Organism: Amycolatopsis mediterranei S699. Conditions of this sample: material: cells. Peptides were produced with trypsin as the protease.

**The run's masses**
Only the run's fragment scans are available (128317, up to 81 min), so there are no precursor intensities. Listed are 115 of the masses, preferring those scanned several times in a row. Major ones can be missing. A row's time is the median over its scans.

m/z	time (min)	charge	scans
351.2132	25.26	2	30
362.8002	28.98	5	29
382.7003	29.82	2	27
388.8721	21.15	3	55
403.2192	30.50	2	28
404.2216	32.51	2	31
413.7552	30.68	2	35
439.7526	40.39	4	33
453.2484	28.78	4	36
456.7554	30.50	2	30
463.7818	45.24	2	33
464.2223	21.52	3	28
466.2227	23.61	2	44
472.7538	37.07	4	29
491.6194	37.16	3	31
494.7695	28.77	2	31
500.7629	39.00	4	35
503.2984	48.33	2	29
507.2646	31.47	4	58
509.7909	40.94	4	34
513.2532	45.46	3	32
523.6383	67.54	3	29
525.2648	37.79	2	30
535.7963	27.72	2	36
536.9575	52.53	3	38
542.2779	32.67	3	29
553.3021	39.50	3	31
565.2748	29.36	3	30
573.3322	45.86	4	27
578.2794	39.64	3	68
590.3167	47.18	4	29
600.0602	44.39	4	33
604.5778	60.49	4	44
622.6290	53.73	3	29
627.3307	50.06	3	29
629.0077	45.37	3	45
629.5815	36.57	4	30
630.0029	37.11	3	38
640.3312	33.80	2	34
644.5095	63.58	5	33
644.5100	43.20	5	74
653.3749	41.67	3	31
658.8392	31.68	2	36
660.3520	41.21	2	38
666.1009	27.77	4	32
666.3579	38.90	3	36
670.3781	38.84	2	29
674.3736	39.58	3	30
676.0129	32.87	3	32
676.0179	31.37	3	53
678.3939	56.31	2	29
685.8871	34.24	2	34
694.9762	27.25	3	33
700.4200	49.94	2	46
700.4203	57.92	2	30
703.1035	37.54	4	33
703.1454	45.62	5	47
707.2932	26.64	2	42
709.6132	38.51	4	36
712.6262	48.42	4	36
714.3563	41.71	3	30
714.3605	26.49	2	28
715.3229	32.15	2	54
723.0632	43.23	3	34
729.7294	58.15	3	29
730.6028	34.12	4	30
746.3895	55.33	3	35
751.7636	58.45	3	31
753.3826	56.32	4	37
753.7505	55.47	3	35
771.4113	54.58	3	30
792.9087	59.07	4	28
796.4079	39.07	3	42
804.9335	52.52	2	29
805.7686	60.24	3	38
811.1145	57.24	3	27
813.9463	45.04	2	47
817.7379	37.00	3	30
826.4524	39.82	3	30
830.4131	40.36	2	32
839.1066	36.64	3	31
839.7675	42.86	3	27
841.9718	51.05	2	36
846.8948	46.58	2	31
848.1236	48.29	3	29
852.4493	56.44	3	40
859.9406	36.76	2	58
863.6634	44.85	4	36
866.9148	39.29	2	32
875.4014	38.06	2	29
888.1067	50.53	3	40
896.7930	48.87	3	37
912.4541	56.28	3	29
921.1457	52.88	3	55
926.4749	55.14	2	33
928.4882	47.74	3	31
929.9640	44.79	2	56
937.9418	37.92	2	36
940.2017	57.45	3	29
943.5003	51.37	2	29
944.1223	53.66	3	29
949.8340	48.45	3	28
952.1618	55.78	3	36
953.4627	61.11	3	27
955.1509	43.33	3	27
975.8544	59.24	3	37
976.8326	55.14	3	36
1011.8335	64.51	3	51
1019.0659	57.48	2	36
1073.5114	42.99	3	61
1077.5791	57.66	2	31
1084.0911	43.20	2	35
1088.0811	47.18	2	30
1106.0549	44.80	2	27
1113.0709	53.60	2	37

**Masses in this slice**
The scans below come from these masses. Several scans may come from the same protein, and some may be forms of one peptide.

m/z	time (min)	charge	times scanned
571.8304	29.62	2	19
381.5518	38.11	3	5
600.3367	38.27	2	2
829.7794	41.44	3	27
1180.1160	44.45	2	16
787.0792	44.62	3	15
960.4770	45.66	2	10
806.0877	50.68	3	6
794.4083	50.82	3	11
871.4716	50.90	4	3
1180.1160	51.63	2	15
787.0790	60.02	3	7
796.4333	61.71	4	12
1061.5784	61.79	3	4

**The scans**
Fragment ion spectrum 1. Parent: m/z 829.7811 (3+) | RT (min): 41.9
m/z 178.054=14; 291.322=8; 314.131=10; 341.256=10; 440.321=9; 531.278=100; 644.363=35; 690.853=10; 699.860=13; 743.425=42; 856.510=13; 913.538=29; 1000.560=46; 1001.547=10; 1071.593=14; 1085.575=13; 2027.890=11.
Plausible peptides:
- KIVVQTSEAEETTASGLVIPDTAK, 90%
Source protein: Co-chaperonin GroES (groES, A0A9R0U660)
Fragment ions:
m/z 178.054=14 = n/a; 291.322=8 = n/a; 314.131=10 = PDT internal; 341.256=10 = b3; 440.321=9 = b4; 531.278=100 = y5; 644.363=35 = y6; 690.853=10 = n/a; 699.860=13 = b13-H2O²⁺; 743.425=42 = y7; 856.510=13 = y8; 913.538=29 = y9; 1000.560=46 = y10; 1001.547=10 = n/a; 1071.593=14 = y11; 1085.575=13 = b10; 2027.890=11 = n/a.

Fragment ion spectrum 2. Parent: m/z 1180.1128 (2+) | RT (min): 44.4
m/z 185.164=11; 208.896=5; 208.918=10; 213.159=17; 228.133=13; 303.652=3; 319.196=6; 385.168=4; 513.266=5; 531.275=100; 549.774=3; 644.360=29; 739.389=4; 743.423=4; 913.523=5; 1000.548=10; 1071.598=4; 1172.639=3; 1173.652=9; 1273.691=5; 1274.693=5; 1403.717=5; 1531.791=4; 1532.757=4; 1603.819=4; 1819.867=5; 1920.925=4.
Relative to scan 1, the neutral mass is about 128.11 Da lighter. Recurring here: scan 1's y5, y6, y7, y9, y10 and y11.
Plausible peptides:
- IVVQTSEAEETTASGLVIPDTAK, 99%
Source protein: Co-chaperonin GroES (groES, A0A9R0U660)
Fragment ions:
m/z 185.164=11 = a2; 208.896=5 = n/a; 208.918=10 = n/a; 213.159=17 = b2; 228.133=13 = VQ internal; 303.652=3 = n/a; 319.196=6 = y3; 385.168=4 = PDTA internal; 513.266=5 = y5-H2O; 531.275=100 = y5; 549.774=3 = n/a; 644.360=29 = y6; 739.389=4 = b7-H2O; 743.423=4 = y7; 913.523=5 = y9; 1000.548=10 = y10; 1071.598=4 = y11; 1172.639=3 = y12; 1173.652=9 = n/a; 1273.691=5 = y13; 1274.693=5 = y13 13C; 1403.717=5 = n/a; 1531.791=4 = y15; 1532.757=4 = n/a; 1603.819=4 = n/a; 1819.867=5 = n/a; 1920.925=4 = n/a.

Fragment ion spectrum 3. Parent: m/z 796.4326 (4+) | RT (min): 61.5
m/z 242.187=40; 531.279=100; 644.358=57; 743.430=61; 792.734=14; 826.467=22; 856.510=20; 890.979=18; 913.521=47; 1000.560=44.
Relative to scan 1, the neutral mass is about 695.38 Da heavier. Shared peaks include scan 1's y5, y6, y7, y8, y9 and y10.
Plausible peptides:
- IKPLEDKIVVQTSEAEETTASGLVIPDTAK, 90%
Source protein: Co-chaperonin GroES (groES, A0A9R0U660)
Fragment ions:
m/z 242.187=40 = b2; 531.279=100 = y5; 644.358=57 = y6; 743.430=61 = y7; 792.734=14 = n/a; 826.467=22 = b15²⁺; 856.510=20 = y8; 890.979=18 = b16²⁺; 913.521=47 = y9; 1000.560=44 = y10.

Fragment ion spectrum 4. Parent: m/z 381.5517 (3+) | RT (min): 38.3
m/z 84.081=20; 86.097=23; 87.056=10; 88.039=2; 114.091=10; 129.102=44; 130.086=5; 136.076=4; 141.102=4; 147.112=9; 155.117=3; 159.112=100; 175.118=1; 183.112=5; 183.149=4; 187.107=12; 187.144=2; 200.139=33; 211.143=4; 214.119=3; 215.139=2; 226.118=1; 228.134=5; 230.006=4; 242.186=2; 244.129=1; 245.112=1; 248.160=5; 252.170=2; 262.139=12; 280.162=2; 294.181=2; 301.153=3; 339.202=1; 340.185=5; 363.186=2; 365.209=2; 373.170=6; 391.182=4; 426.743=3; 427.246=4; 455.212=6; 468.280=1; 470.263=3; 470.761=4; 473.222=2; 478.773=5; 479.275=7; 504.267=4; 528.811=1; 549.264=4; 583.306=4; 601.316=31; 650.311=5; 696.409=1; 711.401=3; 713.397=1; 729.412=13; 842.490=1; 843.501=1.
Plausible peptides:
- SVNIKPLEDK, 99%
Source protein: Co-chaperonin GroES (groES, A0A9R0U660)
Fragment ions:
m/z 84.081=20 = immonium K-NH3; 86.097=23 = immonium L/I; 87.056=10 = immonium N; 88.039=2 = immonium D; 114.091=10 = n/a; 129.102=44 = y1-H2O; 130.086=5 = y1-NH3; 136.076=4 = n/a; 141.102=4 = n/a; 147.112=9 = y1; 155.117=3 = n/a; 159.112=100 = a2; 175.118=1 = n/a; 183.112=5 = n/a; 183.149=4 = PL-CO internal; 187.107=12 = b2; 187.144=2 = n/a; 200.139=33 = NI-CO internal; 211.143=4 = PL internal; 214.119=3 = VN internal; 215.139=2 = n/a; 226.118=1 = n/a; 228.134=5 = NI internal; 230.006=4 = n/a; 242.186=2 = IK internal; 244.129=1 = y2-H2O; 245.112=1 = y2-NH3; 248.160=5 = n/a; 252.170=2 = n/a; 262.139=12 = y2; 280.162=2 = n/a; 294.181=2 = n/a; 301.153=3 = b3; 339.202=1 = n/a; 340.185=5 = PLE internal; 363.186=2 = n/a; 365.209=2 = y6²⁺; 373.170=6 = y3-H2O; 391.182=4 = y3; 426.743=3 = n/a; 427.246=4 = n/a; 455.212=6 = PLED internal; 468.280=1 = KPLE internal; 470.263=3 = y8-NH3²⁺; 470.761=4 = n/a; 473.222=2 = n/a; 478.773=5 = y8²⁺; 479.275=7 = n/a; 504.267=4 = y4; 528.811=1 = n/a; 549.264=4 = n/a; 583.306=4 = y5-H2O; 601.316=31 = y5; 650.311=5 = n/a; 696.409=1 = n/a; 711.401=3 = y6-H2O; 713.397=1 = n/a; 729.412=13 = y6; 842.490=1 = y7; 843.501=1 = n/a.

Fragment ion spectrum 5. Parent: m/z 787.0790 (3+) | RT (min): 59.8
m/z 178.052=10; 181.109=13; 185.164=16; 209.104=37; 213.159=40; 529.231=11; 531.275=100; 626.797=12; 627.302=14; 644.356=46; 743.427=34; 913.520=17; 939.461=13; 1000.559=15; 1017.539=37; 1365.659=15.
Same neutral mass as scan 2, in a different charge state, but 15 min later. The peaks in common include that scan's b2, y5, y6, y7, y9 and y10.
Plausible peptides:
- IVVQTSEAEETTASGLVIPDTAK, 90%
Source protein: Co-chaperonin GroES (groES, A0A9R0U660)
Fragment ions:
m/z 178.052=10 = n/a; 181.109=13 = n/a; 185.164=16 = a2; 209.104=37 = y4-NH3²⁺; 213.159=40 = b2; 529.231=11 = n/a; 531.275=100 = y5; 626.797=12 = n/a; 627.302=14 = n/a; 644.356=46 = y6; 743.427=34 = y7; 913.520=17 = y9; 939.461=13 = b9-H2O; 1000.559=15 = y10; 1017.539=37 = n/a; 1365.659=15 = n/a.

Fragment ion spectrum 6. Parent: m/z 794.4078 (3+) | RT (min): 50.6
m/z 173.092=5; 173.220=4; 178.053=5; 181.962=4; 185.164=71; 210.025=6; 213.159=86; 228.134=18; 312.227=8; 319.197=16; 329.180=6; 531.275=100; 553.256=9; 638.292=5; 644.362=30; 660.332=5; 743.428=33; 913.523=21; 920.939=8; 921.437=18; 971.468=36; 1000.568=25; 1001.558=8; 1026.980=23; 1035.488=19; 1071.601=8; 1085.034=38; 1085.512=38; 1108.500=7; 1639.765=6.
Compared with scan 5, this peptide measures about 21.99 Da heavier. The peaks in common include that scan's b2, y5, y6, y7, y9 and y10.
Plausible peptides:
- IVVQTSEAEETTASGLVIPDTAK and a sodium ion in place of a proton (+21.982 Da), position not fixed by the fragments, 90%
Source protein: Co-chaperonin GroES (groES, A0A9R0U660)
Fragment ions:
m/z 173.092=5 = TA internal; 173.220=4 = n/a; 178.053=5 = n/a; 181.962=4 = n/a; 185.164=71 = a2; 210.025=6 = n/a; 213.159=86 = b2; 228.134=18 = VQ internal; 312.227=8 = b3; 319.197=16 = y3; 329.180=6 = VQT internal; 531.275=100 = y5; 553.256=9 = n/a; 638.292=5 = n/a; 644.362=30 = y6; 660.332=5 = n/a; 743.428=33 = y7; 913.523=21 = y9; 920.939=8 = y18²⁺; 921.437=18 = y18²⁺ 13C; 971.468=36 = y19²⁺; 1000.568=25 = y10; 1001.558=8 = n/a; 1026.980=23 = y20-NH3²⁺; 1035.488=19 = y20²⁺; 1071.601=8 = y11; 1085.034=38 = y21²⁺; 1085.512=38 = n/a; 1108.500=7 = b10; 1639.765=6 = n/a.

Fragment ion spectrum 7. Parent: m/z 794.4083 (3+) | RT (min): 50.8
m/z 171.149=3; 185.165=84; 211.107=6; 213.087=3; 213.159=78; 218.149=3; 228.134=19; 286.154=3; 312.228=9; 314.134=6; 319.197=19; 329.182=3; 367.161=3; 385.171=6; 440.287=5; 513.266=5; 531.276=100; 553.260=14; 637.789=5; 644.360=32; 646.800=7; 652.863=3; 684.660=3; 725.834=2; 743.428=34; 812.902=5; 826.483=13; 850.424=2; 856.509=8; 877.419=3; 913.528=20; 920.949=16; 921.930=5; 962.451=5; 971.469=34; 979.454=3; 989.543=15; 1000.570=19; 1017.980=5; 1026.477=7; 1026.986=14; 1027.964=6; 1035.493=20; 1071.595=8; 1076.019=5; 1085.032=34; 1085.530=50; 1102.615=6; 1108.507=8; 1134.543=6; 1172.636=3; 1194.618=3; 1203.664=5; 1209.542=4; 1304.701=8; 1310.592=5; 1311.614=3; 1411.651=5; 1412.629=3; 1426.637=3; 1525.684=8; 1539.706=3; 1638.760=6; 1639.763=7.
The same precursor as scan 6 and at about the same time. A modification may sit on another residue here, which would move the fragments between the two sites. Shared peaks include scan 6's y7, y9, y10, y11, y18²⁺, y19²⁺, y20²⁺ and y21²⁺.
Plausible peptides:
- IVVQTSEAEETTASGLVIPDTAK, carrying a sodium ion in place of a proton (+21.982 Da) at an undetermined site, 90%
Source protein: Co-chaperonin GroES (groES, A0A9R0U660)
Fragment ions:
m/z 171.149=3 = n/a; 185.165=84 = a2; 211.107=6 = n/a; 213.087=3 = PD internal; 213.159=78 = b2; 218.149=3 = y2; 228.134=19 = VQ internal; 286.154=3 = n/a; 312.228=9 = b3; 314.134=6 = PDT internal; 319.197=19 = y3; 329.182=3 = VQT internal; 367.161=3 = n/a; 385.171=6 = PDTA internal; 440.287=5 = b4; 513.266=5 = y5-H2O; 531.276=100 = y5; 553.260=14 = n/a; 637.789=5 = n/a; 644.360=32 = y6; 646.800=7 = n/a; 652.863=3 = n/a; 684.660=3 = n/a; 725.834=2 = n/a; 743.428=34 = y7; 812.902=5 = y16²⁺; 826.483=13 = n/a; 850.424=2 = n/a; 856.509=8 = y8; 877.419=3 = y17²⁺; 913.528=20 = y9; 920.949=16 = y18²⁺; 921.930=5 = n/a; 962.451=5 = b9-NH3; 971.469=34 = y19²⁺; 979.454=3 = b9; 989.543=15 = n/a; 1000.570=19 = y10; 1017.980=5 = n/a; 1026.477=7 = y20-H2O²⁺; 1026.986=14 = y20-NH3²⁺; 1027.964=6 = n/a; 1035.493=20 = y20²⁺; 1071.595=8 = y11; 1076.019=5 = y21-H2O²⁺; 1085.032=34 = y21²⁺; 1085.530=50 = y21²⁺ 13C; 1102.615=6 = n/a; 1108.507=8 = b10; 1134.543=6 = y22²⁺; 1172.636=3 = y12; 1194.618=3 = n/a; 1203.664=5 = n/a; 1209.542=4 = b11; 1304.701=8 = n/a; 1310.592=5 = b12; 1311.614=3 = n/a; 1411.651=5 = n/a; 1412.629=3 = n/a; 1426.637=3 = n/a; 1525.684=8 = b15; 1539.706=3 = n/a; 1638.760=6 = b16; 1639.763=7 = b16 13C.

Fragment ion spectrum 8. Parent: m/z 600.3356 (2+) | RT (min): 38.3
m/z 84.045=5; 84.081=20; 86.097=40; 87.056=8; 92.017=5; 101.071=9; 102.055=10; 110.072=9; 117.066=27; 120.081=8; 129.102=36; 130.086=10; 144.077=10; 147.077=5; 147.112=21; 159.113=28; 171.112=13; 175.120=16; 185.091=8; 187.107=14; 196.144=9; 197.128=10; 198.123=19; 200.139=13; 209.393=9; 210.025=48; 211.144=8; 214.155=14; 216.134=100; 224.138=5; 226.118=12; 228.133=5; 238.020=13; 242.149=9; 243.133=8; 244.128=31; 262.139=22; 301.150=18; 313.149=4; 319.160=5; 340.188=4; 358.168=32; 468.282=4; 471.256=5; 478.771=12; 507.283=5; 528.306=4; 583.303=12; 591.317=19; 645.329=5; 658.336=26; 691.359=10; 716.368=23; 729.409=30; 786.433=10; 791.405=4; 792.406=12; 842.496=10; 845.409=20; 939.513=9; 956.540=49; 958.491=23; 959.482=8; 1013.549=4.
Relative to scan 4, the neutral mass is about 57.02 Da heavier. Shared peaks include scan 4's y1, y2, y6, y7 and y8²⁺. Shifted by that mass: scan 4's b2 to 244.128, b3 to 358.168.
Plausible peptides:
- (cam)-SVNIKPLEDK, 70%
- none of these, 30%
Source protein: Co-chaperonin GroES (groES, A0A9R0U660), if the peptide is right
Fragment ions:
m/z 84.045=5 = immonium E-H2O; 84.081=20 = immonium K-NH3; 86.097=40 = immonium L/I; 87.056=8 = immonium N; 92.017=5 = n/a; 101.071=9 = n/a; 102.055=10 = immonium E; 110.072=9 = n/a; 117.066=27 = a1; 120.081=8 = n/a; 129.102=36 = y1-H2O; 130.086=10 = y1-NH3; 144.077=10 = n/a; 147.077=5 = n/a; 147.112=21 = y1; 159.113=28 = n/a; 171.112=13 = n/a; 175.120=16 = n/a; 185.091=8 = n/a; 187.107=14 = n/a; 196.144=9 = n/a; 197.128=10 = n/a; 198.123=19 = n/a; 200.139=13 = NI-CO internal; 209.393=9 = n/a; 210.025=48 = n/a; 211.144=8 = PL internal; 214.155=14 = n/a; 216.134=100 = a2; 224.138=5 = n/a; 226.118=12 = b2-H2O; 228.133=5 = NI internal; 238.020=13 = n/a; 242.149=9 = n/a; 243.133=8 = LE internal; 244.128=31 = b2; 262.139=22 = y2; 301.150=18 = n/a; 313.149=4 = n/a; 319.160=5 = n/a; 340.188=4 = b6-NH3²⁺; 358.168=32 = b3; 468.282=4 = KPLE internal; 471.256=5 = b4; 478.771=12 = y8²⁺; 507.283=5 = n/a; 528.306=4 = y9²⁺; 583.303=12 = y5-H2O; 591.317=19 = n/a; 645.329=5 = n/a; 658.336=26 = n/a; 691.359=10 = n/a; 716.368=23 = n/a; 729.409=30 = y6; 786.433=10 = n/a; 791.405=4 = n/a; 792.406=12 = n/a; 842.496=10 = y7; 845.409=20 = n/a; 939.513=9 = y8-NH3; 956.540=49 = y8; 958.491=23 = n/a; 959.482=8 = n/a; 1013.549=4 = n/a.

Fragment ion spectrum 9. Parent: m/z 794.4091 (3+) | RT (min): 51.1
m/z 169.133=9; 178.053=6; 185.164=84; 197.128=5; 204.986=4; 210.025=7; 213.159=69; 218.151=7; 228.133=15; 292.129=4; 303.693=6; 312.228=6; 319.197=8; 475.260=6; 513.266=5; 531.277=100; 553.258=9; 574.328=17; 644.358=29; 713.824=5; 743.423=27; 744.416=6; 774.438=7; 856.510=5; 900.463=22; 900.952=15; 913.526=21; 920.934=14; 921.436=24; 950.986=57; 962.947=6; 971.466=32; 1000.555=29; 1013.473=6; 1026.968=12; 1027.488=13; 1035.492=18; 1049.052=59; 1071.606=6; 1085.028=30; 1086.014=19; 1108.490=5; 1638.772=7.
Same precursor as scan 7 and at about the same time. A modification may sit on another residue here, which would move the fragments between the two sites. The peaks in common include scan 7's y8, y9, y10, y11, y18²⁺, y19²⁺, y20²⁺ and y21²⁺.
Plausible peptides:
- IVVQTSEAEETTASGLVIPDTAK plus a sodium ion in place of a proton (+21.982 Da), site not determined, 90%
Source protein: Co-chaperonin GroES (groES, A0A9R0U660)
Fragment ions:
m/z 169.133=9 = n/a; 178.053=6 = n/a; 185.164=84 = a2; 197.128=5 = n/a; 204.986=4 = n/a; 210.025=7 = n/a; 213.159=69 = b2; 218.151=7 = y2; 228.133=15 = VQ internal; 292.129=4 = n/a; 303.693=6 = n/a; 312.228=6 = b3; 319.197=8 = y3; 475.260=6 = n/a; 513.266=5 = y5-H2O; 531.277=100 = y5; 553.258=9 = n/a; 574.328=17 = n/a; 644.358=29 = y6; 713.824=5 = n/a; 743.423=27 = y7; 744.416=6 = n/a; 774.438=7 = n/a; 856.510=5 = y8; 900.463=22 = n/a; 900.952=15 = n/a; 913.526=21 = y9; 920.934=14 = y18²⁺; 921.436=24 = y18²⁺ 13C; 950.986=57 = n/a; 962.947=6 = y19-NH3²⁺; 971.466=32 = y19²⁺; 1000.555=29 = y10; 1013.473=6 = n/a; 1026.968=12 = y20-NH3²⁺; 1027.488=13 = n/a; 1035.492=18 = y20²⁺; 1049.052=59 = n/a; 1071.606=6 = y11; 1085.028=30 = y21²⁺; 1086.014=19 = n/a; 1108.490=5 = n/a; 1638.772=7 = b16.

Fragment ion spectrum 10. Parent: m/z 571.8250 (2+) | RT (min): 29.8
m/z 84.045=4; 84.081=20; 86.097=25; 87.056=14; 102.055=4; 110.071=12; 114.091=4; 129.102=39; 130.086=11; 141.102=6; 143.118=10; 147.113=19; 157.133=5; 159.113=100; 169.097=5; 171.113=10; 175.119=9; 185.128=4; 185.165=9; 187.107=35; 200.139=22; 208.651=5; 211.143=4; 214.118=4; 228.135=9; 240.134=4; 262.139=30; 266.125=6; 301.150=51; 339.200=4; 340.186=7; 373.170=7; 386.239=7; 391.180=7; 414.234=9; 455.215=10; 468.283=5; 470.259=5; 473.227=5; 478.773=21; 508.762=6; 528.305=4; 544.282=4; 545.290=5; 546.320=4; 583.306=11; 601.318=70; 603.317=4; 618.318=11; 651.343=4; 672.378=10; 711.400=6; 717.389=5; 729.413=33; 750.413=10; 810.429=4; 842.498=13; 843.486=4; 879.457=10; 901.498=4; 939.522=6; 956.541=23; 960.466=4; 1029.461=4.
Same neutral mass as scan 4, in a different charge state, but 8 min earlier. Shared peaks include that scan's b3, y1, y2, y3, y5, y6, y7 and y8²⁺.
Plausible peptides:
- SVNIKPLEDK, 99%
Source protein: Co-chaperonin GroES (groES, A0A9R0U660)
Fragment ions:
m/z 84.045=4 = immonium E-H2O; 84.081=20 = immonium K-NH3; 86.097=25 = immonium L/I; 87.056=14 = immonium N; 102.055=4 = immonium E; 110.071=12 = n/a; 114.091=4 = n/a; 129.102=39 = y1-H2O; 130.086=11 = y1-NH3; 141.102=6 = n/a; 143.118=10 = n/a; 147.113=19 = y1; 157.133=5 = n/a; 159.113=100 = a2; 169.097=5 = b2-H2O; 171.113=10 = n/a; 175.119=9 = n/a; 185.128=4 = n/a; 185.165=9 = n/a; 187.107=35 = b2; 200.139=22 = NI-CO internal; 208.651=5 = n/a; 211.143=4 = PL internal; 214.118=4 = VN internal; 228.135=9 = NI internal; 240.134=4 = n/a; 262.139=30 = y2; 266.125=6 = n/a; 301.150=51 = b3; 339.200=4 = n/a; 340.186=7 = PLE internal; 373.170=7 = y3-H2O; 386.239=7 = a4; 391.180=7 = y3; 414.234=9 = b4; 455.215=10 = PLED internal; 468.283=5 = KPLE internal; 470.259=5 = y8-NH3²⁺; 473.227=5 = n/a; 478.773=21 = y8²⁺; 508.762=6 = n/a; 528.305=4 = y9²⁺; 544.282=4 = n/a; 545.290=5 = n/a; 546.320=4 = n/a; 583.306=11 = y5-H2O; 601.318=70 = y5; 603.317=4 = n/a; 618.318=11 = n/a; 651.343=4 = n/a; 672.378=10 = n/a; 711.400=6 = y6-H2O; 717.389=5 = n/a; 729.413=33 = y6; 750.413=10 = n/a; 810.429=4 = n/a; 842.498=13 = y7; 843.486=4 = n/a; 879.457=10 = n/a; 901.498=4 = n/a; 939.522=6 = y8-NH3; 956.541=23 = y8; 960.466=4 = n/a; 1029.461=4 = n/a.

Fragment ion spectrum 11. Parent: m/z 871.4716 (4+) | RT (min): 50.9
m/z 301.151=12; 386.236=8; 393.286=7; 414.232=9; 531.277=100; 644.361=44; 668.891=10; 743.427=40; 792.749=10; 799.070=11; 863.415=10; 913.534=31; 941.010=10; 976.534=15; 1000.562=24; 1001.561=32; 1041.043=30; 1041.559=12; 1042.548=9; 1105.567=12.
Compared with scan 3, the neutral mass is about 300.16 Da heavier. Shared peaks include that scan's y5, y6, y7, y9 and y10. Moved by the same mass, divided by the ion's charge: that scan's b15²⁺ to 976.534 (b18²⁺ here), b16²⁺ to 1041.043 (b19²⁺ here).
Plausible peptides:
- SVNIKPLEDKIVVQTSEAEETTASGLVIPDTAK, 90%
Source protein: Co-chaperonin GroES (groES, A0A9R0U660)
Fragment ions:
m/z 301.151=12 = b3; 386.236=8 = a4; 393.286=7 = n/a; 414.232=9 = b4; 531.277=100 = y5; 644.361=44 = y6; 668.891=10 = b12²⁺; 743.427=40 = y7; 792.749=10 = n/a; 799.070=11 = n/a; 863.415=10 = n/a; 913.534=31 = y9; 941.010=10 = b17²⁺; 976.534=15 = b18²⁺; 1000.562=24 = y10; 1001.561=32 = n/a; 1041.043=30 = b19²⁺; 1041.559=12 = n/a; 1042.548=9 = n/a; 1105.567=12 = b20²⁺.

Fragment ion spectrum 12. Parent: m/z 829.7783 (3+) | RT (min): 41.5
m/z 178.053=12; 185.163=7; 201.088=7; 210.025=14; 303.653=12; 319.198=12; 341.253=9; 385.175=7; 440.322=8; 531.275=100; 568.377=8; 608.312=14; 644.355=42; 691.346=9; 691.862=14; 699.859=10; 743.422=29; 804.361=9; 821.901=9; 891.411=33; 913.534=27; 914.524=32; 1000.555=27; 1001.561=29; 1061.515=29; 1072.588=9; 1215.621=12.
Same precursor as scan 1 and at about the same time. Recurring here: that scan's b3, b4, y5, y6, y7, y9 and y10.
Plausible peptides:
- KIVVQTSEAEETTASGLVIPDTAK, 90%
Source protein: Co-chaperonin GroES (groES, A0A9R0U660)
Fragment ions:
m/z 178.053=12 = n/a; 185.163=7 = n/a; 201.088=7 = n/a; 210.025=14 = n/a; 303.653=12 = n/a; 319.198=12 = y3; 341.253=9 = b3; 385.175=7 = n/a; 440.322=8 = b4; 531.275=100 = y5; 568.377=8 = b5; 608.312=14 = n/a; 644.355=42 = y6; 691.346=9 = n/a; 691.862=14 = n/a; 699.859=10 = b13-H2O²⁺; 743.422=29 = y7; 804.361=9 = n/a; 821.901=9 = n/a; 891.411=33 = n/a; 913.534=27 = y9; 914.524=32 = n/a; 1000.555=27 = y10; 1001.561=29 = y10 13C; 1061.515=29 = n/a; 1072.588=9 = n/a; 1215.621=12 = n/a.

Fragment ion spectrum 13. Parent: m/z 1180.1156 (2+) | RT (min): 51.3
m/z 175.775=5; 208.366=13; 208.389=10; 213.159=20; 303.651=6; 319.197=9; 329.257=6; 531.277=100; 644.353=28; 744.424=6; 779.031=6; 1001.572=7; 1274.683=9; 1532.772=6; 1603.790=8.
Same neutral mass as scan 5, in a different charge state, but 8 min earlier. Shared peaks include that scan's b2, y5 and y6.
Plausible peptides:
- IVVQTSEAEETTASGLVIPDTAK, 60%
- none of these, 40%
Source protein: Co-chaperonin GroES (groES, A0A9R0U660), if the peptide is right
Fragment ions:
m/z 175.775=5 = n/a; 208.366=13 = n/a; 208.389=10 = n/a; 213.159=20 = b2; 303.651=6 = n/a; 319.197=9 = y3; 329.257=6 = n/a; 531.277=100 = y5; 644.353=28 = y6; 744.424=6 = n/a; 779.031=6 = n/a; 1001.572=7 = n/a; 1274.683=9 = n/a; 1532.772=6 = n/a; 1603.790=8 = n/a.

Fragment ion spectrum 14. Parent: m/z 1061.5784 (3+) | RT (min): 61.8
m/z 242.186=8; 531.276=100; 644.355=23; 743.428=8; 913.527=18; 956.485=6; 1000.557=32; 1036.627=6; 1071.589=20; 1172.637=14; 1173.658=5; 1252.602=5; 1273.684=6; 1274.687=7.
The same neutral mass as scan 3, at another charge and at about the same time. Shared peaks include that scan's b2, y5, y6, y7, y9 and y10.
Plausible peptides:
- IKPLEDKIVVQTSEAEETTASGLVIPDTAK, 90%
Source protein: Co-chaperonin GroES (groES, A0A9R0U660)
Fragment ions:
m/z 242.186=8 = b2; 531.276=100 = y5; 644.355=23 = y6; 743.428=8 = y7; 913.527=18 = y9; 956.485=6 = n/a; 1000.557=32 = y10; 1036.627=6 = b9; 1071.589=20 = y11; 1172.637=14 = y12; 1173.658=5 = n/a; 1252.602=5 = n/a; 1273.684=6 = y13; 1274.687=7 = y13 13C.

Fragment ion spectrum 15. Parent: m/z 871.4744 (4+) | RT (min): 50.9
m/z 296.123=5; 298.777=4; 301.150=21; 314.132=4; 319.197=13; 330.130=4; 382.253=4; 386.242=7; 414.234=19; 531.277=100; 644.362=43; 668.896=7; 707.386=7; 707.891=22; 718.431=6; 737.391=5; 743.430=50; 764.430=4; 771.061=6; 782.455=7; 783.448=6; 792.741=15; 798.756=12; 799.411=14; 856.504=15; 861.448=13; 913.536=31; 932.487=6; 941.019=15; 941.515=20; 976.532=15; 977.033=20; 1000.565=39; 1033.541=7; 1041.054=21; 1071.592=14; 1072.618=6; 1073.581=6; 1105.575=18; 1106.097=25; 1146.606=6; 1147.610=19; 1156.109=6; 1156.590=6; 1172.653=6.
The same precursor as scan 11 and at about the same time. Recurring here: scan 11's b18²⁺, b19²⁺, b20²⁺, y5, y6, y7, y9 and y10.
Plausible peptides:
- SVNIKPLEDKIVVQTSEAEETTASGLVIPDTAK, 90%
Source protein: Co-chaperonin GroES (groES, A0A9R0U660)
Fragment ions:
m/z 296.123=5 = PDT-H2O internal; 298.777=4 = n/a; 301.150=21 = b3; 314.132=4 = PDT internal; 319.197=13 = y3; 330.130=4 = EAE internal; 382.253=4 = n/a; 386.242=7 = a4; 414.234=19 = b4; 531.277=100 = y5; 644.362=43 = y6; 668.896=7 = b12²⁺; 707.386=7 = n/a; 707.891=22 = n/a; 718.431=6 = b13²⁺; 737.391=5 = b20³⁺; 743.430=50 = y7; 764.430=4 = n/a; 771.061=6 = n/a; 782.455=7 = b14²⁺; 783.448=6 = n/a; 792.741=15 = n/a; 798.756=12 = n/a; 799.411=14 = n/a; 856.504=15 = y8; 861.448=13 = n/a; 913.536=31 = y9; 932.487=6 = n/a; 941.019=15 = b17²⁺; 941.515=20 = b17²⁺ 13C; 976.532=15 = b18²⁺; 977.033=20 = b18²⁺ 13C; 1000.565=39 = y10; 1033.541=7 = n/a; 1041.054=21 = b19²⁺; 1071.592=14 = y11; 1072.618=6 = n/a; 1073.581=6 = n/a; 1105.575=18 = b20²⁺; 1106.097=25 = n/a; 1146.606=6 = n/a; 1147.610=19 = n/a; 1156.109=6 = b21²⁺; 1156.590=6 = n/a; 1172.653=6 = y12.

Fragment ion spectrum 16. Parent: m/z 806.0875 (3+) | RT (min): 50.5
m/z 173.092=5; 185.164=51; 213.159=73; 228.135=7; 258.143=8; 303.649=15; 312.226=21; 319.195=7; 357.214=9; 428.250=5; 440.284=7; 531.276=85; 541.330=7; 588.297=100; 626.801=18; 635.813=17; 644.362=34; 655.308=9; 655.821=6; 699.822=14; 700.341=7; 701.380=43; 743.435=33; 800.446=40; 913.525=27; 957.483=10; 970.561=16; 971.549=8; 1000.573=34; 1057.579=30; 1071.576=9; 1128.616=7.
Compared with scan 5, this peptide measures about 57.03 Da heavier. The peaks in common include scan 5's b2. Shifted by that mass: scan 5's y5 to 588.297, y6 to 701.380, y7 to 800.446, y9 to 970.561, y10 to 1057.579.
Plausible peptides:
- IVVQTSEAEETTASGLVIPD(cam)TAK, 70%
- none of these, 30%
Source protein: Co-chaperonin GroES (groES, A0A9R0U660), if the peptide is right
Fragment ions:
m/z 173.092=5 = TA internal; 185.164=51 = a2; 213.159=73 = b2; 228.135=7 = VQ internal; 258.143=8 = SGL internal; 303.649=15 = n/a; 312.226=21 = b3; 319.195=7 = y3; 357.214=9 = n/a; 428.250=5 = VVQT internal; 440.284=7 = b4; 531.276=85 = n/a; 541.330=7 = b5; 588.297=100 = y5; 626.801=18 = n/a; 635.813=17 = n/a; 644.362=34 = n/a; 655.308=9 = n/a; 655.821=6 = n/a; 699.822=14 = n/a; 700.341=7 = n/a; 701.380=43 = y6; 743.435=33 = n/a; 800.446=40 = y7; 913.525=27 = y8; 957.483=10 = b9; 970.561=16 = y9; 971.549=8 = n/a; 1000.573=34 = n/a; 1057.579=30 = y10; 1071.576=9 = n/a; 1128.616=7 = y11.

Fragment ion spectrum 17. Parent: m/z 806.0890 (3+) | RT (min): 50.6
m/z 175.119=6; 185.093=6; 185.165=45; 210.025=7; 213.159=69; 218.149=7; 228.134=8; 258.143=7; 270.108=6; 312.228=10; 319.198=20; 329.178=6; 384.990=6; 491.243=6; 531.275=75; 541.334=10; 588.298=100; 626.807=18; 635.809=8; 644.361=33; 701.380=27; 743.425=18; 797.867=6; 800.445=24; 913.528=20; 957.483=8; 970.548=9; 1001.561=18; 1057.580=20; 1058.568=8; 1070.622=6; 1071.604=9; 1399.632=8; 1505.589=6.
Against scan 5, this peptide measures about 57.03 Da heavier. Shared peaks include that scan's b2. Moved by the same mass: scan 5's y5 to 588.298, y6 to 701.380, y7 to 800.445, y9 to 970.548, y10 to 1057.580.
Plausible peptides:
- IVVQTSEAEETTASGLVIPD(cam)TAK, 85%
- none of these, 15%
Source protein: Co-chaperonin GroES (groES, A0A9R0U660)
Fragment ions:
m/z 175.119=6 = n/a; 185.093=6 = n/a; 185.165=45 = a2; 210.025=7 = n/a; 213.159=69 = b2; 218.149=7 = y2; 228.134=8 = VQ internal; 258.143=7 = SGL internal; 270.108=6 = PD(cam) internal; 312.228=10 = b3; 319.198=20 = y3; 329.178=6 = VQT internal; 384.990=6 = n/a; 491.243=6 = y4; 531.275=75 = n/a; 541.334=10 = b5; 588.298=100 = y5; 626.807=18 = n/a; 635.809=8 = n/a; 644.361=33 = n/a; 701.380=27 = y6; 743.425=18 = n/a; 797.867=6 = n/a; 800.445=24 = y7; 913.528=20 = y8; 957.483=8 = b9; 970.548=9 = y9; 1001.561=18 = n/a; 1057.580=20 = y10; 1058.568=8 = n/a; 1070.622=6 = n/a; 1071.604=9 = n/a; 1399.632=8 = n/a; 1505.589=6 = n/a.

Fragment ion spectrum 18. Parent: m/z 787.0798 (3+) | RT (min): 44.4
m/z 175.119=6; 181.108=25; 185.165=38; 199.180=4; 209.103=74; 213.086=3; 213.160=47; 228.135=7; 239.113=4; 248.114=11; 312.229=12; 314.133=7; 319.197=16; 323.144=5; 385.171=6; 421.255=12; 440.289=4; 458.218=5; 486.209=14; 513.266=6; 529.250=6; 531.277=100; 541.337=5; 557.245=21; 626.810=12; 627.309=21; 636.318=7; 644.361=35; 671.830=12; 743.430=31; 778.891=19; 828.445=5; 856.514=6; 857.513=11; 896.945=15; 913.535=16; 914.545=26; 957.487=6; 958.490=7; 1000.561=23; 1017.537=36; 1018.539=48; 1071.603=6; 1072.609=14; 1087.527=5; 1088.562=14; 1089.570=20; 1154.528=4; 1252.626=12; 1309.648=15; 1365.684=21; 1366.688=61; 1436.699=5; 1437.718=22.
The same precursor as scan 5, but 15 min earlier. The peaks in common include scan 5's b2, y5, y6, y7, y9 and y10.
Plausible peptides:
- IVVQTSEAEETTASGLVIPDTAK, 99%
Source protein: Co-chaperonin GroES (groES, A0A9R0U660)
Fragment ions:
m/z 175.119=6 = n/a; 181.108=25 = n/a; 185.165=38 = a2; 199.180=4 = n/a; 209.103=74 = y4-NH3²⁺; 213.086=3 = PD internal; 213.160=47 = b2; 228.135=7 = VQ internal; 239.113=4 = n/a; 248.114=11 = n/a; 312.229=12 = b3; 314.133=7 = PDT internal; 319.197=16 = y3; 323.144=5 = n/a; 385.171=6 = PDTA internal; 421.255=12 = n/a; 440.289=4 = b4; 458.218=5 = n/a; 486.209=14 = n/a; 513.266=6 = y5-H2O; 529.250=6 = n/a; 531.277=100 = y5; 541.337=5 = b5; 557.245=21 = n/a; 626.810=12 = n/a; 627.309=21 = n/a; 636.318=7 = n/a; 644.361=35 = y6; 671.830=12 = n/a; 743.430=31 = y7; 778.891=19 = n/a; 828.445=5 = b8; 856.514=6 = y8; 857.513=11 = n/a; 896.945=15 = n/a; 913.535=16 = y9; 914.545=26 = n/a; 957.487=6 = b9; 958.490=7 = b9 13C; 1000.561=23 = y10; 1017.537=36 = n/a; 1018.539=48 = n/a; 1071.603=6 = y11; 1072.609=14 = n/a; 1087.527=5 = n/a; 1088.562=14 = n/a; 1089.570=20 = n/a; 1154.528=4 = n/a; 1252.626=12 = n/a; 1309.648=15 = n/a; 1365.684=21 = n/a; 1366.688=61 = n/a; 1436.699=5 = n/a; 1437.718=22 = n/a.
Probable co-eluting peptide: HAGGYAPAEIADVFR (2+, m/z 787.39): y1 175.119, b4 323.144, y3 421.255, b5 486.209, b6 557.245, y9 1017.537, y13 1365.684

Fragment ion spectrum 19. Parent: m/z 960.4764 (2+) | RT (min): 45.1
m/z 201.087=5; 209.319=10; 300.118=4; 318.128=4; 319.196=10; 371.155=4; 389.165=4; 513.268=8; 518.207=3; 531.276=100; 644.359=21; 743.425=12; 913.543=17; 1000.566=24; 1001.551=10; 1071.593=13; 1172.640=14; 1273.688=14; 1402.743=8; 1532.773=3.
Relative to scan 2, the neutral mass is about 439.27 Da lighter. Recurring here: scan 2's y5, y6, y7, y9, y10, y11, y12 and y13.
Plausible peptides:
- TSEAEETTASGLVIPDTAK, 99%
Source protein: Co-chaperonin GroES (groES, A0A9R0U660)
Fragment ions:
m/z 201.087=5 = EA internal; 209.319=10 = n/a; 300.118=4 = b3-H2O; 318.128=4 = b3; 319.196=10 = y3; 371.155=4 = b4-H2O; 389.165=4 = b4; 513.268=8 = y5-H2O; 518.207=3 = b5; 531.276=100 = y5; 644.359=21 = y6; 743.425=12 = y7; 913.543=17 = y9; 1000.566=24 = y10; 1001.551=10 = n/a; 1071.593=13 = y11; 1172.640=14 = y12; 1273.688=14 = y13; 1402.743=8 = y14; 1532.773=3 = n/a.

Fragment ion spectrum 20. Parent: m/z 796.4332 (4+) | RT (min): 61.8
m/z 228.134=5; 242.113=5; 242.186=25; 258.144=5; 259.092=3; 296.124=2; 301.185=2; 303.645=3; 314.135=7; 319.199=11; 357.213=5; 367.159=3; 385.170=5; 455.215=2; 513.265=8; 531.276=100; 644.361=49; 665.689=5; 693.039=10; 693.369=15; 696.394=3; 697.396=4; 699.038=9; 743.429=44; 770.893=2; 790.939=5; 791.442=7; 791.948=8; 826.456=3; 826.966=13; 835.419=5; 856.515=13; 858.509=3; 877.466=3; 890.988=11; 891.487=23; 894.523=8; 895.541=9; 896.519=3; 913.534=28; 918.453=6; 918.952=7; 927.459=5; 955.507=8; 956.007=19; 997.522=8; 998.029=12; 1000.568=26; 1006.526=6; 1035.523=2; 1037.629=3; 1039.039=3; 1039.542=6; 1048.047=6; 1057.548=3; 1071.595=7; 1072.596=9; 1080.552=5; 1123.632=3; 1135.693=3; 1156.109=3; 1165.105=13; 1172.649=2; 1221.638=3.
Same precursor as scan 3 and at about the same time. Shared peaks include that scan's b15²⁺, b16²⁺, y5, y6, y7, y8, y9 and y10.
Plausible peptides:
- IKPLEDKIVVQTSEAEETTASGLVIPDTAK, 99%
Source protein: Co-chaperonin GroES (groES, A0A9R0U660)
Fragment ions:
m/z 228.134=5 = VQ internal; 242.113=5 = n/a; 242.186=25 = b2; 258.144=5 = SGL internal; 259.092=3 = EE internal; 296.124=2 = PDT-H2O internal; 301.185=2 = y3-H2O; 303.645=3 = n/a; 314.135=7 = PDT internal; 319.199=11 = y3; 357.213=5 = DKI internal; 367.159=3 = n/a; 385.170=5 = PDTA internal; 455.215=2 = PLED internal; 513.265=8 = y5-H2O; 531.276=100 = y5; 644.361=49 = y6; 665.689=5 = n/a; 693.039=10 = n/a; 693.369=15 = y14-NH3²⁺; 696.394=3 = b6; 697.396=4 = n/a; 699.038=9 = n/a; 743.429=44 = y7; 770.893=2 = n/a; 790.939=5 = b14²⁺; 791.442=7 = b14²⁺ 13C; 791.948=8 = b14²⁺ 13C2; 826.456=3 = b15²⁺; 826.966=13 = n/a; 835.419=5 = n/a; 856.515=13 = y8; 858.509=3 = n/a; 877.466=3 = n/a; 890.988=11 = b16²⁺; 891.487=23 = b16²⁺ 13C; 894.523=8 = n/a; 895.541=9 = n/a; 896.519=3 = n/a; 913.534=28 = y9; 918.453=6 = n/a; 918.952=7 = n/a; 927.459=5 = n/a; 955.507=8 = b17²⁺; 956.007=19 = n/a; 997.522=8 = b18-NH3²⁺; 998.029=12 = b18-NH3²⁺ 13C; 1000.568=26 = y10; 1006.526=6 = n/a; 1035.523=2 = n/a; 1037.629=3 = n/a; 1039.039=3 = n/a; 1039.542=6 = n/a; 1048.047=6 = b19-NH3²⁺; 1057.548=3 = n/a; 1071.595=7 = y11; 1072.596=9 = y11 13C; 1080.552=5 = n/a; 1123.632=3 = n/a; 1135.693=3 = b10; 1156.109=3 = n/a; 1165.105=13 = n/a; 1172.649=2 = y12; 1221.638=3 = n/a.

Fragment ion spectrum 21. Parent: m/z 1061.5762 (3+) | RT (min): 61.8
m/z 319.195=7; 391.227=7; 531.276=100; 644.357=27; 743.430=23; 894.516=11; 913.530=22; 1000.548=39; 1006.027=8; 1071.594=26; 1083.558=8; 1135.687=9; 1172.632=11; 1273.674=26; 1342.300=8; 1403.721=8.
The same neutral mass as scan 20, at another charge and at about the same time. Shared peaks include that scan's y3, y5, y6, y7, y9, y10, y11 and y12.
Plausible peptides:
- IKPLEDKIVVQTSEAEETTASGLVIPDTAK, 90%
Source protein: Co-chaperonin GroES (groES, A0A9R0U660)
Fragment ions:
m/z 319.195=7 = y3; 391.227=7 = n/a; 531.276=100 = y5; 644.357=27 = y6; 743.430=23 = y7; 894.516=11 = n/a; 913.530=22 = y9; 1000.548=39 = y10; 1006.027=8 = b18²⁺; 1071.594=26 = y11; 1083.558=8 = b20-NH3²⁺; 1135.687=9 = b10; 1172.632=11 = y12; 1273.674=26 = y13; 1342.300=8 = n/a; 1403.721=8 = n/a.

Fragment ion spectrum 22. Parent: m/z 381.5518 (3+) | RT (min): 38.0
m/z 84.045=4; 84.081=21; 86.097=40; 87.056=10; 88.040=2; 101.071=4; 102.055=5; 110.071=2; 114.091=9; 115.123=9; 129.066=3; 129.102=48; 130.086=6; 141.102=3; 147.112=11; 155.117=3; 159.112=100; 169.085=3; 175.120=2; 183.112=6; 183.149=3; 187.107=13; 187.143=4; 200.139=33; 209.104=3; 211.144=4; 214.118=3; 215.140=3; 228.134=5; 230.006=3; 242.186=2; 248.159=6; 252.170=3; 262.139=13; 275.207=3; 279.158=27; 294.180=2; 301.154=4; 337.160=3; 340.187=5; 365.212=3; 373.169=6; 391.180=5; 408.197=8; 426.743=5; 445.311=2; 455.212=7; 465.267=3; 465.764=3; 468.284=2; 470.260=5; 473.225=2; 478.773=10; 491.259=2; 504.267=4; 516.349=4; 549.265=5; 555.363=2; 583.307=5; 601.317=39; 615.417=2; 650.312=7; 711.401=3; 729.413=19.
The same precursor as scan 4 and at about the same time. The peaks in common include that scan's y1, y2, y3, y4, y5, y6, y6²⁺ and y8²⁺.
Plausible peptides:
- SVNIKPLEDK, 99%
Source protein: Co-chaperonin GroES (groES, A0A9R0U660)
Fragment ions:
m/z 84.045=4 = immonium E-H2O; 84.081=21 = immonium K-NH3; 86.097=40 = immonium L/I; 87.056=10 = immonium N; 88.040=2 = immonium D; 101.071=4 = n/a; 102.055=5 = immonium E; 110.071=2 = n/a; 114.091=9 = n/a; 115.123=9 = n/a; 129.066=3 = n/a; 129.102=48 = y1-H2O; 130.086=6 = y1-NH3; 141.102=3 = n/a; 147.112=11 = y1; 155.117=3 = n/a; 159.112=100 = a2; 169.085=3 = n/a; 175.120=2 = n/a; 183.112=6 = n/a; 183.149=3 = PL-CO internal; 187.107=13 = b2; 187.143=4 = n/a; 200.139=33 = NI-CO internal; 209.104=3 = n/a; 211.144=4 = PL internal; 214.118=3 = VN internal; 215.140=3 = n/a; 228.134=5 = NI internal; 230.006=3 = n/a; 242.186=2 = IK internal; 248.159=6 = n/a; 252.170=3 = n/a; 262.139=13 = y2; 275.207=3 = n/a; 279.158=27 = n/a; 294.180=2 = n/a; 301.154=4 = b3; 337.160=3 = n/a; 340.187=5 = PLE internal; 365.212=3 = y6²⁺; 373.169=6 = y3-H2O; 391.180=5 = y3; 408.197=8 = n/a; 426.743=5 = n/a; 445.311=2 = n/a; 455.212=7 = PLED internal; 465.267=3 = n/a; 465.764=3 = n/a; 468.284=2 = KPLE internal; 470.260=5 = y8-NH3²⁺; 473.225=2 = n/a; 478.773=10 = y8²⁺; 491.259=2 = n/a; 504.267=4 = y4; 516.349=4 = n/a; 549.265=5 = n/a; 555.363=2 = n/a; 583.307=5 = y5-H2O; 601.317=39 = y5; 615.417=2 = n/a; 650.312=7 = n/a; 711.401=3 = y6-H2O; 729.413=19 = y6.

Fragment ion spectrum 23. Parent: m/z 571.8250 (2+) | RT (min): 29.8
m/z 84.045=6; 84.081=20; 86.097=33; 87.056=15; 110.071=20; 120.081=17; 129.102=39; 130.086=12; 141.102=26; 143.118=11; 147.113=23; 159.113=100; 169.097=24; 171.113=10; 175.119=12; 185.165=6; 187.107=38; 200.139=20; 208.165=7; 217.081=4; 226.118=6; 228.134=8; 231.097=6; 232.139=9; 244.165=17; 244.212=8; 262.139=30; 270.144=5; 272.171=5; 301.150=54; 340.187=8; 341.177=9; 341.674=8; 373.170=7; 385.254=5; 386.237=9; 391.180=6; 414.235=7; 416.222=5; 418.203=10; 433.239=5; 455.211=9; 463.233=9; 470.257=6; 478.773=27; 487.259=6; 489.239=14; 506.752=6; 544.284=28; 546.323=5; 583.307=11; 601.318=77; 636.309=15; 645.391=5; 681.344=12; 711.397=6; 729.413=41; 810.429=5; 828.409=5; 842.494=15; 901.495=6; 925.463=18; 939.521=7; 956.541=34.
Same precursor as scan 10 and at about the same time. The peaks in common include that scan's y1, y2, y3, y5, y6, y7, y8 and y8²⁺.
Plausible peptides:
- SVNIKPLEDK, 99%
Source protein: Co-chaperonin GroES (groES, A0A9R0U660)
Fragment ions:
m/z 84.045=6 = immonium E-H2O; 84.081=20 = immonium K-NH3; 86.097=33 = immonium L/I; 87.056=15 = immonium N; 110.071=20 = n/a; 120.081=17 = n/a; 129.102=39 = y1-H2O; 130.086=12 = y1-NH3; 141.102=26 = n/a; 143.118=11 = n/a; 147.113=23 = y1; 159.113=100 = a2; 169.097=24 = b2-H2O; 171.113=10 = n/a; 175.119=12 = n/a; 185.165=6 = n/a; 187.107=38 = b2; 200.139=20 = NI-CO internal; 208.165=7 = n/a; 217.081=4 = n/a; 226.118=6 = n/a; 228.134=8 = NI internal; 231.097=6 = n/a; 232.139=9 = n/a; 244.165=17 = n/a; 244.212=8 = n/a; 262.139=30 = y2; 270.144=5 = n/a; 272.171=5 = n/a; 301.150=54 = b3; 340.187=8 = PLE internal; 341.177=9 = n/a; 341.674=8 = n/a; 373.170=7 = y3-H2O; 385.254=5 = n/a; 386.237=9 = a4; 391.180=6 = y3; 414.235=7 = b4; 416.222=5 = n/a; 418.203=10 = n/a; 433.239=5 = n/a; 455.211=9 = PLED internal; 463.233=9 = n/a; 470.257=6 = y8-NH3²⁺; 478.773=27 = y8²⁺; 487.259=6 = n/a; 489.239=14 = n/a; 506.752=6 = n/a; 544.284=28 = n/a; 546.323=5 = n/a; 583.307=11 = y5-H2O; 601.318=77 = y5; 636.309=15 = n/a; 645.391=5 = n/a; 681.344=12 = n/a; 711.397=6 = y6-H2O; 729.413=41 = y6; 810.429=5 = n/a; 828.409=5 = n/a; 842.494=15 = y7; 901.495=6 = n/a; 925.463=18 = n/a; 939.521=7 = y8-NH3; 956.541=34 = y8.

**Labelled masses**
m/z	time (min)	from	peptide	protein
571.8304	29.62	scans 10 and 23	SVNIKPLEDK	groES
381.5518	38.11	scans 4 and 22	SVNIKPLEDK	groES
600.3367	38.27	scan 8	(cam)-SVNIKPLEDK (uncertain)	groES, if the peptide is right
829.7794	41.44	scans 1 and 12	KIVVQTSEAEETTASGLVIPDTAK	groES
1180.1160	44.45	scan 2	IVVQTSEAEETTASGLVIPDTAK	groES
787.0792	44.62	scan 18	IVVQTSEAEETTASGLVIPDTAK	groES
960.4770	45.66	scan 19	TSEAEETTASGLVIPDTAK	groES
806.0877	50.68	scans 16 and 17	IVVQTSEAEETTASGLVIPD(cam)TAK	groES
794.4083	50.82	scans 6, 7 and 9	IVVQTSEAEETTASGLVIPDTAK plus a sodium ion in place of a proton (+21.982 Da), site not determined	groES
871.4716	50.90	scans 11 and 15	SVNIKPLEDKIVVQTSEAEETTASGLVIPDTAK	groES
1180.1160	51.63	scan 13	IVVQTSEAEETTASGLVIPDTAK (uncertain)	groES, if the peptide is right
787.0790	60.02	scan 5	IVVQTSEAEETTASGLVIPDTAK	groES
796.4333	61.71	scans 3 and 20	IKPLEDKIVVQTSEAEETTASGLVIPDTAK	groES
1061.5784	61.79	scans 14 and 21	IKPLEDKIVVQTSEAEETTASGLVIPDTAK	groES

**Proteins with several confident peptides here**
- Scans 1, 2, 3, 4, 5, 6, 7, 9, 10, 11, 12, 14, 15, 17, 18, 19, 20, 21, 22 and 23: 6 peptides of Co-chaperonin GroES (groES, A0A9R0U660). These scans cover residues 2-34 of its 97 residues. Scans 8, 13 and 16 may belong here too.